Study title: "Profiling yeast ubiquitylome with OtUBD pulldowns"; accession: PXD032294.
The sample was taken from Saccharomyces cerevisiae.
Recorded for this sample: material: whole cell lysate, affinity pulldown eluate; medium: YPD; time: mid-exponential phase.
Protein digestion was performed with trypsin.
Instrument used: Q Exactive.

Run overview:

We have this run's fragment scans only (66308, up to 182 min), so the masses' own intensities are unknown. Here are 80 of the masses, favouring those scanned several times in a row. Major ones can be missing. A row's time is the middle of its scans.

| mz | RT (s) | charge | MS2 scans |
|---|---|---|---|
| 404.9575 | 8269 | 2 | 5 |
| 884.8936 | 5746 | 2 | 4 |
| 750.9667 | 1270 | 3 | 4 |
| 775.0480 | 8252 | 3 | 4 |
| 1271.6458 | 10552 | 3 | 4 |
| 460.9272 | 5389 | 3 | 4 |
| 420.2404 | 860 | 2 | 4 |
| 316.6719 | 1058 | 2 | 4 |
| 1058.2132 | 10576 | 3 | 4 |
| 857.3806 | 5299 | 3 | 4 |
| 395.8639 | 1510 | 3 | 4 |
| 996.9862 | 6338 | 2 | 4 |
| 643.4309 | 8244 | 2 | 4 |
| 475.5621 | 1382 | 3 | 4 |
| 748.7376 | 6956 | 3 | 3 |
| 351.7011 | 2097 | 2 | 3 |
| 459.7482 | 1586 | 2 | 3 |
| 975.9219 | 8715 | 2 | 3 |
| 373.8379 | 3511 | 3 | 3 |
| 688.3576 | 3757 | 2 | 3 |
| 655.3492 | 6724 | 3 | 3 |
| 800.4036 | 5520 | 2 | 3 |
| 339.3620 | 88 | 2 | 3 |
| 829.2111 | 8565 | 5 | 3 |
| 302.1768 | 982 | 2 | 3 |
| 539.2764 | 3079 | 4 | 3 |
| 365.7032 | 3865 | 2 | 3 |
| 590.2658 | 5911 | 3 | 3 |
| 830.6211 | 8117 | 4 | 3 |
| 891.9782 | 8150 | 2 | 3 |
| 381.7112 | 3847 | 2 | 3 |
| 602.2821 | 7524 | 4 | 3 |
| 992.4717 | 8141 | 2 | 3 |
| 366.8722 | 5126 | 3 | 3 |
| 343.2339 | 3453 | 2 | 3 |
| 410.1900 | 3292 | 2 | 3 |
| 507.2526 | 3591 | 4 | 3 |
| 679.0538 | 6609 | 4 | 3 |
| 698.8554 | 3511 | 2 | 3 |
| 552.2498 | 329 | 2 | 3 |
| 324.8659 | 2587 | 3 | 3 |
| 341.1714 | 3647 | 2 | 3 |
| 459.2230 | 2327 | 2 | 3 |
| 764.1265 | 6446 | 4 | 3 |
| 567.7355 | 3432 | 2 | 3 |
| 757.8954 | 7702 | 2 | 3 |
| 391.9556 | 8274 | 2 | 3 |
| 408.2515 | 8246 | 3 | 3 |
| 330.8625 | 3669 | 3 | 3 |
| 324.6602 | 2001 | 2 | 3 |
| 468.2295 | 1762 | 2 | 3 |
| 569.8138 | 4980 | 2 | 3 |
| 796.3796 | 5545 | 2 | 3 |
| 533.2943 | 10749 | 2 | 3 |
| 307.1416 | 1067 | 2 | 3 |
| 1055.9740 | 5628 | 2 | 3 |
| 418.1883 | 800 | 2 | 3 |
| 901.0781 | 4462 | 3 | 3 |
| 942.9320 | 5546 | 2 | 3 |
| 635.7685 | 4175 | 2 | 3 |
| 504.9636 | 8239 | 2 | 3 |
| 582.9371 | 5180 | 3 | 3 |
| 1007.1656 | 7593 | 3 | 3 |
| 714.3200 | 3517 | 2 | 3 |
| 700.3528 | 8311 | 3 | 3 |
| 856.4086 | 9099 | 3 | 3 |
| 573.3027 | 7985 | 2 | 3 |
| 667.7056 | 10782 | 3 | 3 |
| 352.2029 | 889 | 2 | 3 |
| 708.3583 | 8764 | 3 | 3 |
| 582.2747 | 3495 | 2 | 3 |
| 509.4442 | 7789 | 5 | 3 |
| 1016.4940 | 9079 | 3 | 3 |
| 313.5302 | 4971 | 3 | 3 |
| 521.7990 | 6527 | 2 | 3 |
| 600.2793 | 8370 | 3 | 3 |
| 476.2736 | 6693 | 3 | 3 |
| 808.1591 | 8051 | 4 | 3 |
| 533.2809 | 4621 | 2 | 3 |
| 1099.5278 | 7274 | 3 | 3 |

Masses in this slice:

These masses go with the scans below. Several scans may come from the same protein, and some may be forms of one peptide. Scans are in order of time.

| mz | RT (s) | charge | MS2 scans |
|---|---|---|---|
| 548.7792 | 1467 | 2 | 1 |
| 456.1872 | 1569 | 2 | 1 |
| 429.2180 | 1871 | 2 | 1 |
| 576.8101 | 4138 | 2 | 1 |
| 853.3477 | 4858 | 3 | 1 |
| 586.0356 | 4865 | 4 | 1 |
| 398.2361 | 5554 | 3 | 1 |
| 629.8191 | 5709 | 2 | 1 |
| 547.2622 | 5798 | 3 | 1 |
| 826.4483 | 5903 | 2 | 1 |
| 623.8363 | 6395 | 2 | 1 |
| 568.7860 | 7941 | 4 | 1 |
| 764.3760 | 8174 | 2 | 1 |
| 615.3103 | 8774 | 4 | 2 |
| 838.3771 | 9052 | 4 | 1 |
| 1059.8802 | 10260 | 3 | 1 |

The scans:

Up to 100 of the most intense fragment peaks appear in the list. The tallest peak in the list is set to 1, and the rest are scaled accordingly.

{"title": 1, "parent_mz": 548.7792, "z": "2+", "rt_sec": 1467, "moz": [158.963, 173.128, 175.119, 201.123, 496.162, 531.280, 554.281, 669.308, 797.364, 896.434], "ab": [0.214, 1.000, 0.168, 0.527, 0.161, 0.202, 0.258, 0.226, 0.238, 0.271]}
Annotated peaks:
| m/z | ion |
|---|---|
| 175.119 | y1 |
| 554.281 | y5 |
| 669.308 | y6 |
| 797.364 | y7 |
| 896.434 | y8 |
| 201.123 | b2 |
| 173.128 | a2 |
Putative peptide: TVVQN[Deamidated]GANHR
How sure: very high
Could also be: none found
Protein: ERAD-associated E3 ubiquitin-protein ligase component HRD3 (HRD3, Q05787)

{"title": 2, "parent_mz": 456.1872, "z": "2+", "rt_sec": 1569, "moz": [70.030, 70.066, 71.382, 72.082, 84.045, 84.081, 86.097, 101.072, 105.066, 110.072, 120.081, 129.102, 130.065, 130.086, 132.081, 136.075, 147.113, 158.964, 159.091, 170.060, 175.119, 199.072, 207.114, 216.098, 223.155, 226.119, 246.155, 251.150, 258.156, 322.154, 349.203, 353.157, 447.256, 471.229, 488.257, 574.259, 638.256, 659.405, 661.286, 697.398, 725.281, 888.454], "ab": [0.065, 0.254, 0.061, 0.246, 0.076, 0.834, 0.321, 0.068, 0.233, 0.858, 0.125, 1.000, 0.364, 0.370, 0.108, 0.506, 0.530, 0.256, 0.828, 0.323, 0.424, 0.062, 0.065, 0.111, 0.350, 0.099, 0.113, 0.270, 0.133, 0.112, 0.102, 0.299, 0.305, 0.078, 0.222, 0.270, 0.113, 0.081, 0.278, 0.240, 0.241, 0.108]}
Annotated peaks:
| m/z | ion |
|---|---|
| 175.119 | y1 |
| 322.154 | y2 |
| 638.256 | y5 |
| 725.281 | y6 |
| 258.156 | y2-CH4SO |
| 574.259 | y5-CH4SO |
| 661.286 | y6-CH4SO |
| 159.091 | W immonium |
Putative peptide: WSSNDM[Oxidation]R
How sure: high
Could also be: none found
Protein: Clathrin coat assembly protein AP180B (YAP1802, P53309)

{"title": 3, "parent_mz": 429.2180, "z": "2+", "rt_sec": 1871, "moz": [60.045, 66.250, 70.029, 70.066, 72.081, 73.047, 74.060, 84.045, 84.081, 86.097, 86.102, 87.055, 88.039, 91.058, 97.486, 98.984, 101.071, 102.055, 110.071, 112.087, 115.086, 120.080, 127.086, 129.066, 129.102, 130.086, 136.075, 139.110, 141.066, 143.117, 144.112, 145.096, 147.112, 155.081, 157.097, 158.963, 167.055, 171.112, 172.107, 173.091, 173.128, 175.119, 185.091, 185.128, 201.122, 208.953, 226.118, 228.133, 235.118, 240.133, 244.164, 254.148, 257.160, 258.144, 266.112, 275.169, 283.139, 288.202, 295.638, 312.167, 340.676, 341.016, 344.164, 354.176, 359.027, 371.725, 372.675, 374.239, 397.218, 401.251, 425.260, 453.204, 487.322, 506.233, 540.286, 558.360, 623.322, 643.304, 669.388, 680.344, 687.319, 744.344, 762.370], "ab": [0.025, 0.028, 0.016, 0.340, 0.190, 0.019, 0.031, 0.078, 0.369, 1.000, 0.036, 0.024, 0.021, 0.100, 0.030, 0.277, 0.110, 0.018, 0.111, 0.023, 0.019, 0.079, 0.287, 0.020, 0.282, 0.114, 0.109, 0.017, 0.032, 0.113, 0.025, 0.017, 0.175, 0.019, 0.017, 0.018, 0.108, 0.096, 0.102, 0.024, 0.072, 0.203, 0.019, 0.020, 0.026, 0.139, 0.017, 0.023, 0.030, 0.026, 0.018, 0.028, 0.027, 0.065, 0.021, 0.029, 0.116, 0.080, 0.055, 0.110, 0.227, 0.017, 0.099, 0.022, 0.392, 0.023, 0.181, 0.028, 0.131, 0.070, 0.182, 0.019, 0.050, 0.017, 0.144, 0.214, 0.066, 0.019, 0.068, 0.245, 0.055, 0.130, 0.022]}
Annotated peaks:
| m/z | ion |
|---|---|
| 175.119 | y1 |
| 288.202 | y2 |
| 425.260 | y3 |
| 540.286 | y4 |
| 687.319 | y5 |
| 344.164 | y5++ |
| 744.344 | y6 |
| 372.675 | y6++ |
| 171.112 | b2 |
| 623.322 | y5-CH4SO |
| 312.167 | y5-CH4SO++ |
| 680.344 | y6-CH4SO |
| 340.676 | y6-CH4SO++ |
| 254.148 | b3-CH4SO |
| 506.233 | b5-CH4SO |
| 143.117 | a2 |
| 397.218 | precursor-CH4SO++ |
| 86.097 | L/I immonium |
| 88.039 | D immonium |
| 110.071 | H immonium |
| 112.087 | R-NH3 immonium |
Putative peptide: LGM[Oxidation]DHLR
How sure: very high
Could also be: none found
Protein: Clathrin coat assembly protein AP180B (YAP1802, P53309)

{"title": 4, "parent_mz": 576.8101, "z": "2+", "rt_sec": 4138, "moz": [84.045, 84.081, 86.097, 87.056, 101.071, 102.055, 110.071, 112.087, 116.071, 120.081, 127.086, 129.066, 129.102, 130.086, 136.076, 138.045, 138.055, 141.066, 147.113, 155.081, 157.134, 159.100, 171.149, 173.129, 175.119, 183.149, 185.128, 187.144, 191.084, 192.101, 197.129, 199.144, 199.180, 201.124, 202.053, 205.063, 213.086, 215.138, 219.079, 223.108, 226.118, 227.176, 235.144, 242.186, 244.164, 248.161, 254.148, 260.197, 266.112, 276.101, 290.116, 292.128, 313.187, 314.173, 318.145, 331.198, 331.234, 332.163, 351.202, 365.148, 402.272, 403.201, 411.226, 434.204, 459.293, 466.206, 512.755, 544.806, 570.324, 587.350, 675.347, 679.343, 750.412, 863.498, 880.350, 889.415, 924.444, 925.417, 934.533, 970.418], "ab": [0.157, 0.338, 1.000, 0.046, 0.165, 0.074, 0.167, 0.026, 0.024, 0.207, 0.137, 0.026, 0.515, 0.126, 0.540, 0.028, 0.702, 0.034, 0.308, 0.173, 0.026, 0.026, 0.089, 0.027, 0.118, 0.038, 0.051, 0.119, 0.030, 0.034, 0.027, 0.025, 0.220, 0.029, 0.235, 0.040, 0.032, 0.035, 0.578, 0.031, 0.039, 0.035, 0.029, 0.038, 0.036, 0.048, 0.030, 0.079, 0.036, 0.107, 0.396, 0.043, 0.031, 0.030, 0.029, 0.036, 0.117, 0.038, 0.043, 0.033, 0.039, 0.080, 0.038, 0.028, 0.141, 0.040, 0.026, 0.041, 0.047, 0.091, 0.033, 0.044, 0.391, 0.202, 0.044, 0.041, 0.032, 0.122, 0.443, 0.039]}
Annotated peaks:
| m/z | ion |
|---|---|
| 147.113 | y1 |
| 260.197 | y2 |
| 331.234 | y3 |
| 402.272 | y4 |
| 459.293 | y5 |
| 587.350 | y6 |
| 750.412 | y7 |
| 863.498 | y8 |
| 934.533 | y9 |
| 219.079 | b2 |
| 290.116 | b3 |
| 403.201 | b4 |
| 129.102 | y1-H2O |
| 130.086 | y1-NH3 |
| 242.186 | y2-H2O |
| 570.324 | y6-NH3 |
| 155.081 | b2-CH4SO |
| 226.118 | b3-CH4SO |
| 191.084 | a2 |
| 544.806 | precursor-CH4SO++ |
| 129.066 | internal GA |
| 157.134 | internal AL-CO |
| 185.128 | internal AL |
| 292.128 | internal YQ |
| 313.187 | internal GAAL |
| 332.163 | internal M[Oxidation]AL |
| 84.045 | Q-NH3 immonium |
| 84.081 | K-NH3 immonium |
| 86.097 | L/I immonium |
| 101.071 | Q immonium |
| 136.076 | Y immonium |
Putative peptide: AM[Oxidation]ALYQGAALK
How sure: very high
Could also be: none found
Protein: ERAD-associated E3 ubiquitin-protein ligase component HRD3 (HRD3, Q05787)

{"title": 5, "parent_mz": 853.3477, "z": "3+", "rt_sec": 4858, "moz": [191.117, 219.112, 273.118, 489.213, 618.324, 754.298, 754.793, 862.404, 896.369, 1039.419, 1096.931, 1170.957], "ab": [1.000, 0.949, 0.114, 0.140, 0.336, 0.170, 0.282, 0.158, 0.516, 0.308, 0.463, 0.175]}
Annotated peaks:
| m/z | ion |
|---|---|
| 618.324 | y5 |
| 862.404 | y7 |
| 489.213 | y8++ |
| 754.298 | y13++ |
| 896.369 | y16++ |
| 1039.419 | y19++ |
| 1096.931 | y20++ |
| 219.112 | b2 |
| 191.117 | a2 |
| 754.793 | y13++ isotope |
Putative peptide: FAFN[Deamidated]GNDGNINGDEDDEDASERR
How sure: high
Could also be: none found
Protein: ERAD-associated E3 ubiquitin-protein ligase component HRD3 (HRD3, Q05787)

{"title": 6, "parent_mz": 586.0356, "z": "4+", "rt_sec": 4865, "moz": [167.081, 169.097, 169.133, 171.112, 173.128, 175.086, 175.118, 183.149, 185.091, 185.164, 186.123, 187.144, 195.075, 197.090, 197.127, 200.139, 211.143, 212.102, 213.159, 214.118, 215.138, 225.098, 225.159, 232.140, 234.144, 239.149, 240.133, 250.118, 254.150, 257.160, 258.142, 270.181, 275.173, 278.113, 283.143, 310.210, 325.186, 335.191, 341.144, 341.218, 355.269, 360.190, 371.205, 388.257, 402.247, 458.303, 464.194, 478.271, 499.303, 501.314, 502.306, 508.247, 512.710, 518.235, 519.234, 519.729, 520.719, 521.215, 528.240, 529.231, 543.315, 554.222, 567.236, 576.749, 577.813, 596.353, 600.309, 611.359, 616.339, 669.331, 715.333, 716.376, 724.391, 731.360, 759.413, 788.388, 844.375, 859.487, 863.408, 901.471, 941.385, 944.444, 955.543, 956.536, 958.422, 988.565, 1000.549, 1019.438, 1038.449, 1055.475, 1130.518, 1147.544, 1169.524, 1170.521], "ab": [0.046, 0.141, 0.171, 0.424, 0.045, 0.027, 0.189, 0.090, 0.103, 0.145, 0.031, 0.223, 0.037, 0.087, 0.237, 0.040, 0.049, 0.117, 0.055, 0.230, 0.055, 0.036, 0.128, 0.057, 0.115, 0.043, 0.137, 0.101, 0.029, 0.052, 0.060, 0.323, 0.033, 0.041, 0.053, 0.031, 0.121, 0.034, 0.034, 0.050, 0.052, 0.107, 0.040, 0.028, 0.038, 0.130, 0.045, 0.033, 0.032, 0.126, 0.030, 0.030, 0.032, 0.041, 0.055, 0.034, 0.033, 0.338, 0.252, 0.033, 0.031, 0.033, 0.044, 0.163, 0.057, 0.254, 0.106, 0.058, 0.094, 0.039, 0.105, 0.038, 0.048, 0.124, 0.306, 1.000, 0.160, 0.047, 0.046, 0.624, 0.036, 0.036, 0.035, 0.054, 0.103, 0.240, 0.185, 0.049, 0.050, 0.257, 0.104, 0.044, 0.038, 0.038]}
Annotated peaks:
| m/z | ion |
|---|---|
| 234.144 | y2 |
| 371.205 | y3 |
| 600.309 | y5 |
| 715.333 | y6 |
| 844.375 | y7 |
| 958.422 | y8 |
| 1055.475 | y9 |
| 528.240 | y9++ |
| 1169.524 | y10 |
| 214.118 | b2 |
| 941.385 | y8-NH3 |
| 1038.449 | y9-NH3 |
| 519.234 | y9-H2O++ |
| 519.729 | y9-NH3++ |
| 576.749 | y10-NH3++ |
| 197.090 | b2-NH3 |
| 186.123 | a2 |
| 1170.521 | y10 isotope |
Putative peptide: VNYWKPSSPLNPNEDTQHSK
How sure: high
Could also be: none found
Protein: ERAD-associated E3 ubiquitin-protein ligase component HRD3 (HRD3, Q05787)

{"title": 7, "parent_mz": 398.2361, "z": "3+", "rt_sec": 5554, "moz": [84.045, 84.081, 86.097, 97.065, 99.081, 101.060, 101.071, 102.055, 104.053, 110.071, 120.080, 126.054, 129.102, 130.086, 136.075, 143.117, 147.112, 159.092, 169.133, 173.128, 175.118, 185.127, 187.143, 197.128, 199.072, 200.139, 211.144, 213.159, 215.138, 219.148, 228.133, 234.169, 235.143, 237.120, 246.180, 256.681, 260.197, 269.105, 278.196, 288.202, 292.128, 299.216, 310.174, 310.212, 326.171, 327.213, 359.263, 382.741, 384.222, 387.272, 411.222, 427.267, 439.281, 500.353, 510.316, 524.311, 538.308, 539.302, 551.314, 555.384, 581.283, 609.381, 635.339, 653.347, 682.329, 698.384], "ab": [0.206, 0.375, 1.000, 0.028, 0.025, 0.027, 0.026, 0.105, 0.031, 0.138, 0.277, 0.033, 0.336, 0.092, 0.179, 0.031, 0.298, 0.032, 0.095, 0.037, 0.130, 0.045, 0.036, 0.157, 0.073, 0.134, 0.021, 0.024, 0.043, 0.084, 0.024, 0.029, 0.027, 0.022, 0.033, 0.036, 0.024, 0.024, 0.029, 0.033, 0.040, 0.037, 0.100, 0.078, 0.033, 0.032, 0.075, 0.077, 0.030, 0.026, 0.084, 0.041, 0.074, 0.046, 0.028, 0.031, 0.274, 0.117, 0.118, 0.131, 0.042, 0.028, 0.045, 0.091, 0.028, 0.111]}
Annotated peaks:
| m/z | ion |
|---|---|
| 147.112 | y1 |
| 310.174 | y2 |
| 411.222 | y3 |
| 524.311 | y4 |
| 653.347 | y5 |
| 200.139 | b2 |
| 427.267 | b4 |
| 129.102 | y1-H2O |
| 130.086 | y1-NH3 |
| 635.339 | y5-H2O |
| 382.741 | b7-H2O++ |
| 84.045 | E-H2O immonium |
| 84.081 | K-NH3 immonium |
| 86.097 | L/I immonium |
| 102.055 | E immonium |
| 136.075 | Y immonium |
Putative peptide: AKNLLELTYK
How sure: very high
Could also be: none found
Protein: ERAD-associated E3 ubiquitin-protein ligase component HRD3 (HRD3, Q05787)

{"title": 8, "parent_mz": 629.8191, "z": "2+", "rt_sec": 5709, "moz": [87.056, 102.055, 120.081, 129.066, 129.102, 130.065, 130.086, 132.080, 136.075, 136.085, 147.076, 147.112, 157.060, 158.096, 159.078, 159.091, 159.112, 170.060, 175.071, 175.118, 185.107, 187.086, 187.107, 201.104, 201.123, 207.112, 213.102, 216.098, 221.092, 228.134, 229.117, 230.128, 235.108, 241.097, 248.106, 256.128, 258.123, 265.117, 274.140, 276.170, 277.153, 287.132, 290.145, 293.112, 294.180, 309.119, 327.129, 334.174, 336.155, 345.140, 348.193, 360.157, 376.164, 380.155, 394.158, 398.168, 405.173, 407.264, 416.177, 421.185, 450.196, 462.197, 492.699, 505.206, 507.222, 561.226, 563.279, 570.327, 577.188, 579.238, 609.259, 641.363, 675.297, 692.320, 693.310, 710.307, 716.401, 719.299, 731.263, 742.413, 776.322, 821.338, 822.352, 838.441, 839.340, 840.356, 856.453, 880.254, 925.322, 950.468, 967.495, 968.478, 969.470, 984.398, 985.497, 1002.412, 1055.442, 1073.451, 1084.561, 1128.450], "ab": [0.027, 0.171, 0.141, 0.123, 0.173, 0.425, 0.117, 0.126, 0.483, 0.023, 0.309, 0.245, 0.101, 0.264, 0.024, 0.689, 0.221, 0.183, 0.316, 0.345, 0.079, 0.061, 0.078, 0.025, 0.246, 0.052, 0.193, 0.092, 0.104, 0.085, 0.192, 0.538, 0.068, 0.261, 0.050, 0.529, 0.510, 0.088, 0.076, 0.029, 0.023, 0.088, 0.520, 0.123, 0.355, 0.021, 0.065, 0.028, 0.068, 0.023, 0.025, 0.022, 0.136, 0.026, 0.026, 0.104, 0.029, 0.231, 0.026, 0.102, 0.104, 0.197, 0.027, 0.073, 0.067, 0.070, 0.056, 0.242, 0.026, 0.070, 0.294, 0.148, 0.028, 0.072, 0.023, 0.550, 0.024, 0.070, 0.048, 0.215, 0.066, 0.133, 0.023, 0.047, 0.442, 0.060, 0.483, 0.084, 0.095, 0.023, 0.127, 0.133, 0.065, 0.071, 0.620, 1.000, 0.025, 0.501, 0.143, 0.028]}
Annotated peaks:
| m/z | ion |
|---|---|
| 147.112 | y1 |
| 294.180 | y2 |
| 407.264 | y3 |
| 570.327 | y4 |
| 641.363 | y5 |
| 742.413 | y6 |
| 856.453 | y7 |
| 985.497 | y8 |
| 1084.561 | y9 |
| 175.071 | b2 |
| 274.140 | b3 |
| 129.102 | y1-H2O |
| 130.086 | y1-NH3 |
| 276.170 | y2-H2O |
| 277.153 | y2-NH3 |
| 838.441 | y7-H2O |
| 968.478 | y8-NH3 |
| 157.060 | b2-H2O |
| 256.128 | b3-H2O |
| 147.076 | a2 |
| 287.132 | internal NTA |
| 327.129 | internal ENT-H2O |
| 336.155 | internal TAY |
| 345.140 | internal ENT |
| 348.193 | internal AYL |
| 416.177 | internal ENTA |
| 450.196 | internal NTAY |
| 87.056 | N immonium |
| 102.055 | E immonium |
| 120.081 | F immonium |
| 136.075 | Y immonium |
Putative peptide: SSVENTAYLFK
How sure: very high
Could also be: none found
Protein: ERAD-associated E3 ubiquitin-protein ligase component HRD3 (HRD3, Q05787)
Further peaks fit a co-eluting peptide: WAYETFGDDR, charge 2, m/z 630.27; its peaks: y1 175.118, b2 258.123, y2 290.145, y3 405.173, b3 421.185, y5 609.259, y6 710.307, y8 1002.412, y9 1073.451

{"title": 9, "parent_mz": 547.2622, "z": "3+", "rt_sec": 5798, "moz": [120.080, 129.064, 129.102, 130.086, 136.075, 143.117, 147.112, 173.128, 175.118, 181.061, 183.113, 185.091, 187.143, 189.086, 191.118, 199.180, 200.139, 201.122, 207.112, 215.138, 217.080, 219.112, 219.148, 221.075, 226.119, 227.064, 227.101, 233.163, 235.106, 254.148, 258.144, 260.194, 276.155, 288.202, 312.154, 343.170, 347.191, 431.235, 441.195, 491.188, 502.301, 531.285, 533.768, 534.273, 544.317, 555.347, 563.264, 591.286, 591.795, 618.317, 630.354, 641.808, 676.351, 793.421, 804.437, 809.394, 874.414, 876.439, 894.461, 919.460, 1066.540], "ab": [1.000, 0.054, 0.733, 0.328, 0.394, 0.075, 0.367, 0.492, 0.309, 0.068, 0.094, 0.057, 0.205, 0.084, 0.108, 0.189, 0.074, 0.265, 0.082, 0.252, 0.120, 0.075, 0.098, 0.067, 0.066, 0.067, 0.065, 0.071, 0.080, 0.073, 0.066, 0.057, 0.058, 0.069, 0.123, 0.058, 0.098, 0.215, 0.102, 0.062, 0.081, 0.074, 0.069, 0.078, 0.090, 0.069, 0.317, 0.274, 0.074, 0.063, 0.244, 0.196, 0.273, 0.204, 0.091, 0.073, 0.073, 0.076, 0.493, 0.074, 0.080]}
Annotated peaks:
| m/z | ion |
|---|---|
| 147.112 | y1 |
| 276.155 | y2 |
| 347.191 | y3 |
| 563.264 | y5 |
| 676.351 | y6 |
| 804.437 | y7 |
| 919.460 | y8 |
| 1066.540 | y9 |
| 533.768 | y9++ |
| 591.286 | y10++ |
| 641.808 | y11++ |
| 129.102 | y1-H2O |
| 130.086 | y1-NH3 |
| 258.144 | y2-H2O |
| 227.064 | b2-H2O |
| 441.195 | b4-H2O |
| 217.080 | a2 |
| 120.080 | F immonium |
| 534.273 | y9++ isotope |
Putative peptide: EDITDFDKLSEAEK
How sure: very high
Could also be: none found
Protein: Altered inheritance of mitochondria protein 9, mitochondrial (AIM9, P40053)

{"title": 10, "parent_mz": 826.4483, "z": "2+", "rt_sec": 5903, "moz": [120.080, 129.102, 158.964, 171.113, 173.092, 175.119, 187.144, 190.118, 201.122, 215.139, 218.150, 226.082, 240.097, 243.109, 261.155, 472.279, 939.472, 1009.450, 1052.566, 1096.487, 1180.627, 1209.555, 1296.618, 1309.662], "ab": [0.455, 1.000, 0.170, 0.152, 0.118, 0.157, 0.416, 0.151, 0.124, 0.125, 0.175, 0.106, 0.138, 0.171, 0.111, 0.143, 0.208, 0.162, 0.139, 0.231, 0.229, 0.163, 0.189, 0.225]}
Annotated peaks:
| m/z | ion |
|---|---|
| 218.150 | y2 |
| 939.472 | y8 |
| 1052.566 | y9 |
| 1180.627 | y10 |
| 1309.662 | y11 |
| 215.139 | b2 |
| 472.279 | b4 |
| 129.102 | y1-H2O |
| 201.122 | y2-NH3 |
| 187.144 | a2 |
Putative peptide: TLKEQITTYENLAK
How sure: high
Could also be: none found
Protein: Altered inheritance of mitochondria protein 9, mitochondrial (AIM9, P40053)

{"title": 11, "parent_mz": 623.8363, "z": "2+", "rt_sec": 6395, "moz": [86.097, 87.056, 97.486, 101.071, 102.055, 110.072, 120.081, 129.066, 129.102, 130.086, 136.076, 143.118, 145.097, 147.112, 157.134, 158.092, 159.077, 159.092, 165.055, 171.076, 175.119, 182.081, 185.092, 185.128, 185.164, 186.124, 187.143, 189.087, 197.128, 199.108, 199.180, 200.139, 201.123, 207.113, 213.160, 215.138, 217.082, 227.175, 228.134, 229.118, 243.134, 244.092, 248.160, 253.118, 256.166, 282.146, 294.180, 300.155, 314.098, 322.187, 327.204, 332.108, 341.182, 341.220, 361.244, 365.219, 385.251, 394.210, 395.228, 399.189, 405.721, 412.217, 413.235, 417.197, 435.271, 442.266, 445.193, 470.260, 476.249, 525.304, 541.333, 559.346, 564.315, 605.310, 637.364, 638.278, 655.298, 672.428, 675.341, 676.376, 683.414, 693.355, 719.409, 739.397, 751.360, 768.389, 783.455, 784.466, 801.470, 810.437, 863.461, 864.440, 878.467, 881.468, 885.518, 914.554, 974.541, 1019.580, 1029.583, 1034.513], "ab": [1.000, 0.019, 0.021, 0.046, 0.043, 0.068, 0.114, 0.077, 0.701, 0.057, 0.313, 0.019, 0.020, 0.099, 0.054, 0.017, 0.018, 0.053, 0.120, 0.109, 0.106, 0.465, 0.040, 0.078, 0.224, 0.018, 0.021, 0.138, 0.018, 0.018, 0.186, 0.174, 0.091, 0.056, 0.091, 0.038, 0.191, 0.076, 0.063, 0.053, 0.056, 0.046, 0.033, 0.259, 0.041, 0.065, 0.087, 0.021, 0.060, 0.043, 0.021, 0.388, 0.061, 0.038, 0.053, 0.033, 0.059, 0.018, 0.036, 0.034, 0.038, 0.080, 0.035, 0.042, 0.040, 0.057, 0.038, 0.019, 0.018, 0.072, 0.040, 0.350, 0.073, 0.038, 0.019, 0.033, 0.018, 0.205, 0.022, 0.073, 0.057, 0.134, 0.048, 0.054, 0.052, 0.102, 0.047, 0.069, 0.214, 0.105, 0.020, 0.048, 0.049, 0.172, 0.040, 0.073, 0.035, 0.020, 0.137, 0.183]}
Annotated peaks:
| m/z | ion |
|---|---|
| 147.112 | y1 |
| 361.244 | y3 |
| 559.346 | y5 |
| 672.428 | y6 |
| 801.470 | y7 |
| 914.554 | y8 |
| 1029.583 | y9 |
| 217.082 | b2 |
| 332.108 | b3 |
| 445.193 | b4 |
| 129.102 | y1-H2O |
| 130.086 | y1-NH3 |
| 541.333 | y5-H2O |
| 783.455 | y7-H2O |
| 314.098 | b3-H2O |
| 189.087 | a2 |
| 417.197 | a4 |
| 282.146 | internal PTT-H2O |
| 300.155 | internal PTT |
| 86.097 | L/I immonium |
| 102.055 | E immonium |
Putative peptide: TDDLELPTTLK via the M+1 peak
How sure: high
Could also be: none found
Protein: Protein DOP1 (DOP1, Q03921)
Further peaks fit a co-eluting peptide: VIC[Methylthio]TTGQIPIR, charge 2, m/z 623.84; its peaks: y1 175.119, b2 213.160, y6 683.414, y7 784.466, y8 885.518, y9 1034.513

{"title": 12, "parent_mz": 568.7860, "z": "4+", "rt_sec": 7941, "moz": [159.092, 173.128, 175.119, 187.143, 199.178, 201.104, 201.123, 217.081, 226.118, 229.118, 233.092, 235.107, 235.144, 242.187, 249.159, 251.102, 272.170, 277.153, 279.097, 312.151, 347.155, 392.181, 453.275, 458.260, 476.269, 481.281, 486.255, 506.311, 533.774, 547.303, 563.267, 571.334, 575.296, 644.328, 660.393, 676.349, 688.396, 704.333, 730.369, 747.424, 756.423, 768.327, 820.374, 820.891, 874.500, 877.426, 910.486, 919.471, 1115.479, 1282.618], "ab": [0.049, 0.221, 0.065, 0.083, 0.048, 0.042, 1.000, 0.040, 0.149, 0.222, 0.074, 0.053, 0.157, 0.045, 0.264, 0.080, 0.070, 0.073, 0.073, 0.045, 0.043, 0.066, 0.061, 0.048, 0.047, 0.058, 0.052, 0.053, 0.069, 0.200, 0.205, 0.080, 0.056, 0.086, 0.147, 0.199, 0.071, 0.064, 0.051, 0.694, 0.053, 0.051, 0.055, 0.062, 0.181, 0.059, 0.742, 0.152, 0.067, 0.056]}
Relative to scan 9, the neutral mass is about 632.35 Da heavier. Recurring here: that scan's y5, y6, y8 and y9++.
Annotated peaks:
| m/z | ion |
|---|---|
| 563.267 | y5 |
| 676.349 | y6 |
| 919.471 | y8 |
| 533.774 | y9++ |
| 1282.618 | y11 |
| 277.153 | b2 |
| 392.181 | b3 |
| 877.426 | b7 |
| 249.159 | a2 |
Putative peptide: IYDLKEDITDFDKLSEAEK
How sure: very high
Could also be: none found
Protein: Altered inheritance of mitochondria protein 9, mitochondrial (AIM9, P40053)

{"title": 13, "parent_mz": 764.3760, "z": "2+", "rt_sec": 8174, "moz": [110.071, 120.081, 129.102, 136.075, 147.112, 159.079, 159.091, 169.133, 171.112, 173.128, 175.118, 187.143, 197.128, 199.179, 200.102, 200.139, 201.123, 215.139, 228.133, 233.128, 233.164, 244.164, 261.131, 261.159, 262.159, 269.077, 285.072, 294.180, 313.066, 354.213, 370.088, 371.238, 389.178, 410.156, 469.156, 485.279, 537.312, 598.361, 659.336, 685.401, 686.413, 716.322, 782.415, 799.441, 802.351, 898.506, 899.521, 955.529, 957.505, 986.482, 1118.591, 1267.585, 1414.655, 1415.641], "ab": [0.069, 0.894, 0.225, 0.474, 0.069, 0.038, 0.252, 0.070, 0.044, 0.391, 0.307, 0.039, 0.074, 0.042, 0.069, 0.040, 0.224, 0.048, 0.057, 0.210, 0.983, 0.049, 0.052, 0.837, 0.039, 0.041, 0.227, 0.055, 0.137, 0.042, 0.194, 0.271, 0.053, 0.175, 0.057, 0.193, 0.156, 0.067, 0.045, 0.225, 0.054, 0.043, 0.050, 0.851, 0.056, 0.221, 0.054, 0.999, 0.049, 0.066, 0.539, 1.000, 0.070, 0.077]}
Annotated peaks:
| m/z | ion |
|---|---|
| 175.118 | y1 |
| 371.238 | y3 |
| 485.279 | y4 |
| 598.361 | y5 |
| 685.401 | y6 |
| 799.441 | y7 |
| 898.506 | y8 |
| 955.529 | y9 |
| 1118.591 | y10 |
| 1267.585 | y11 |
| 1414.655 | y12 |
| 261.159 | b2 |
| 410.156 | b3 |
| 354.213 | y3-NH3 |
| 782.415 | y7-NH3 |
| 233.164 | a2 |
| 169.133 | internal PV-CO |
| 173.128 | internal SL-CO |
| 197.128 | internal PV |
| 200.139 | internal LN-CO |
| 201.123 | internal SL |
| 228.133 | internal LN |
| 285.072 | internal C[Methylthio]Y-CO |
| 313.066 | internal C[Methylthio]Y |
| 370.088 | internal C[Methylthio]YG |
| 469.156 | internal C[Methylthio]YGV |
| 120.081 | F immonium |
| 136.075 | Y immonium |
Putative peptide: IFC[Methylthio]YGVNSLNPVR
How sure: very high
Could also be: none found
Protein: Altered inheritance of mitochondria protein 9, mitochondrial (AIM9, P40053)

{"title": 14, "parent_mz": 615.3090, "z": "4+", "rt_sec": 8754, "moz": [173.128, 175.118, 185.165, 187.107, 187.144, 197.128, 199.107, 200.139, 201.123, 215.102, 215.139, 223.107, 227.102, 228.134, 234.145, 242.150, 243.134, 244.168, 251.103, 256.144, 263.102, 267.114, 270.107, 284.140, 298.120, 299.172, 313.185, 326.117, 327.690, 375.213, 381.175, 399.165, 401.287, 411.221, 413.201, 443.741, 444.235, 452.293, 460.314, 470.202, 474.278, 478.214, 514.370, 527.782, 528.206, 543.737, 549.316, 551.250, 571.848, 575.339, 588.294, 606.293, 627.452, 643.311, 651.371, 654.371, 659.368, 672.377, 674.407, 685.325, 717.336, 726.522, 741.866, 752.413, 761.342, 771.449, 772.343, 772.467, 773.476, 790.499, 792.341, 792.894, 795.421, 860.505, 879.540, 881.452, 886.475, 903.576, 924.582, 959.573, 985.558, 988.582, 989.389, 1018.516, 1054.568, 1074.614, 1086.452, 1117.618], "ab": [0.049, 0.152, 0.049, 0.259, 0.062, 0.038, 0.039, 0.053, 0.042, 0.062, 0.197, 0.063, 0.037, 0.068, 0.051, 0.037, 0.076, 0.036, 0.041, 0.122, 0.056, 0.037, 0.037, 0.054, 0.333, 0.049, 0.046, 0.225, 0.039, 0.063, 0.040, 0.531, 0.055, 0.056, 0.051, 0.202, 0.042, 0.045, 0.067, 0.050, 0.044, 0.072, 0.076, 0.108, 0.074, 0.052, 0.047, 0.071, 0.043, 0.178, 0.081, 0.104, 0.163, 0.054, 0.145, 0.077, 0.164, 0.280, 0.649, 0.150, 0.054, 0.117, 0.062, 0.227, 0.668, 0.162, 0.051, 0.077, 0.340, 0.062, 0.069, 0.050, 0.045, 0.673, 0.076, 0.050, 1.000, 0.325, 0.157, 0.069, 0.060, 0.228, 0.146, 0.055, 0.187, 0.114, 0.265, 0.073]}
Annotated peaks:
| m/z | ion |
|---|---|
| 175.118 | y1 |
| 752.413 | y7 |
| 881.452 | y8 |
| 1018.516 | y9 |
| 685.325 | y12++ |
| 741.866 | y13++ |
| 251.103 | b2 |
| 223.107 | a2 |
Putative peptide: YSIQAIWNLGYMHEHGLGVNR
How sure: high
Could also be: none found
Protein: ERAD-associated E3 ubiquitin-protein ligase component HRD3 (HRD3, Q05787)

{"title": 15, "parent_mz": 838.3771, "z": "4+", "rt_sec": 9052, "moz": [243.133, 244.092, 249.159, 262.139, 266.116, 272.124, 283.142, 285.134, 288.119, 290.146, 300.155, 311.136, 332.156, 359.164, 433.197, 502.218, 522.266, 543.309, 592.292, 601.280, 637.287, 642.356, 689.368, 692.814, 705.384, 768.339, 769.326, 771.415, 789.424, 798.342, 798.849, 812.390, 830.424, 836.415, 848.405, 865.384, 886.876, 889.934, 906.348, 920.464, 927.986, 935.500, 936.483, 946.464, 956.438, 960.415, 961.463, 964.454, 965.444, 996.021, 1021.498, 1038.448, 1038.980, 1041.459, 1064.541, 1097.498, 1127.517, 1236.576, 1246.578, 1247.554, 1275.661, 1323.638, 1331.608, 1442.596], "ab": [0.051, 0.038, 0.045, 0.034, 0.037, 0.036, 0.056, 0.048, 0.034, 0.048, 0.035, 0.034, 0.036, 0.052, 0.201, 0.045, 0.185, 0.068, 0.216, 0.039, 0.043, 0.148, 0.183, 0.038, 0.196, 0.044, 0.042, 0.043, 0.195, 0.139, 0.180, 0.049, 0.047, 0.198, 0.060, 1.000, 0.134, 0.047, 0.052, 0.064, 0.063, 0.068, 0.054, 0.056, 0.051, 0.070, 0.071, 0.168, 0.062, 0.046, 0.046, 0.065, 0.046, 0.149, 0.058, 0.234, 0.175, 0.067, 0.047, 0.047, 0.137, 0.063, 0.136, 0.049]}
Annotated peaks:
| m/z | ion |
|---|---|
| 522.266 | y4 |
| 637.287 | y5 |
| 768.339 | y6 |
| 865.384 | y7 |
| 433.197 | y7++ |
| 964.454 | y8 |
| 1127.517 | y9 |
| 1331.608 | y11 |
| 965.444 | y25+++ |
| 359.164 | b3 |
| 1246.578 | b11 |
| 886.876 | b16++ |
| 960.415 | b17++ |
| 1038.448 | b19++ |
| 285.134 | b5-H2O++ |
| 272.124 | internal EAA |
| 283.142 | internal PNA |
Putative peptide: SRDPMKEAAMEPNADEFVGFYVPMDYSPR via the M+1 peak
How sure: high
Could also be: none found
Protein: ERAD-associated E3 ubiquitin-protein ligase component HRD3 (HRD3, Q05787)

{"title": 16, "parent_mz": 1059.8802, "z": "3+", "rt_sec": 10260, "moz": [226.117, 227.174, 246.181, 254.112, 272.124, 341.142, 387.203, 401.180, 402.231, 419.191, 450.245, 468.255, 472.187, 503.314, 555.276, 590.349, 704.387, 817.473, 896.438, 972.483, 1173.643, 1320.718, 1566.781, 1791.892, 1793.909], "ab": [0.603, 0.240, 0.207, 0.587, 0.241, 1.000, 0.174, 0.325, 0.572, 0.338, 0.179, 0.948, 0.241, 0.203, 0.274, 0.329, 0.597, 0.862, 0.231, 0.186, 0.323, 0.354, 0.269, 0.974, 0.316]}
Annotated peaks:
| m/z | ion |
|---|---|
| 246.181 | y2 |
| 503.314 | y5 |
| 590.349 | y6 |
| 704.387 | y7 |
| 817.473 | y8 |
| 1173.643 | y11 |
| 1320.718 | y12 |
| 1566.781 | y14 |
| 1791.892 | y16 |
| 896.438 | y16++ |
| 227.174 | b2 |
| 226.117 | internal PQ |
| 341.142 | internal PQD |
| 387.203 | internal PFAA |
| 472.187 | internal PQDM |
Putative peptide: LISTPFAATQGWIPQDMFDQLLNSGSIVK
How sure: high
Could also be: none found
Protein: Altered inheritance of mitochondria protein 9, mitochondrial (AIM9, P40053)

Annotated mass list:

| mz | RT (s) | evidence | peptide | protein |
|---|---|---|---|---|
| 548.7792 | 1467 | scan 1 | TVVQN[Deamidated]GANHR | HRD3 |
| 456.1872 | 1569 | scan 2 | WSSNDM[Oxidation]R | YAP1802 |
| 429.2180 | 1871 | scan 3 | LGM[Oxidation]DHLR | YAP1802 |
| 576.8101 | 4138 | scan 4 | AM[Oxidation]ALYQGAALK | HRD3 |
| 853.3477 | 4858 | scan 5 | FAFN[Deamidated]GNDGNINGDEDDEDASERR | HRD3 |
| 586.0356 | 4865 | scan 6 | VNYWKPSSPLNPNEDTQHSK | HRD3 |
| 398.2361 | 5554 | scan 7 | AKNLLELTYK | HRD3 |
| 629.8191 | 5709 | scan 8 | SSVENTAYLFK | HRD3 |
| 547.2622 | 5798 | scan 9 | EDITDFDKLSEAEK | AIM9 |
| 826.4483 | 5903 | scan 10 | TLKEQITTYENLAK | AIM9 |
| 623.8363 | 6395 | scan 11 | TDDLELPTTLK via the M+1 peak | DOP1 |
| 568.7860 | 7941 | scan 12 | IYDLKEDITDFDKLSEAEK | AIM9 |
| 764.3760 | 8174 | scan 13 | IFC[Methylthio]YGVNSLNPVR | AIM9 |
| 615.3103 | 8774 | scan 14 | YSIQAIWNLGYMHEHGLGVNR | HRD3 |
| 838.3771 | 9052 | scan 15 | SRDPMKEAAMEPNADEFVGFYVPMDYSPR via the M+1 peak | HRD3 |
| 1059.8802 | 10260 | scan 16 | LISTPFAATQGWIPQDMFDQLLNSGSIVK | AIM9 |

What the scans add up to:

- Scans 1, 4, 5, 6, 7, 8, 14 and 15: 8 peptides of ERAD-associated E3 ubiquitin-protein ligase component HRD3 (HRD3, Q05787). These scans cover residues 40-68, 296-318, 343-352, 500-510, 615-646, 690-709 and 741-750 of its 833 residues.
- Scans 2 and 3: 2 peptides of Clathrin coat assembly protein AP180B (YAP1802, P53309). These scans cover residues 98-104 and 123-129 of its 568 residues.
- Scans 9, 10, 12, 13 and 16: 5 peptides of Altered inheritance of mitochondria protein 9, mitochondrial (AIM9, P40053). These scans cover residues 205-217, 376-389, 461-479 and 584-612 of its 627 residues.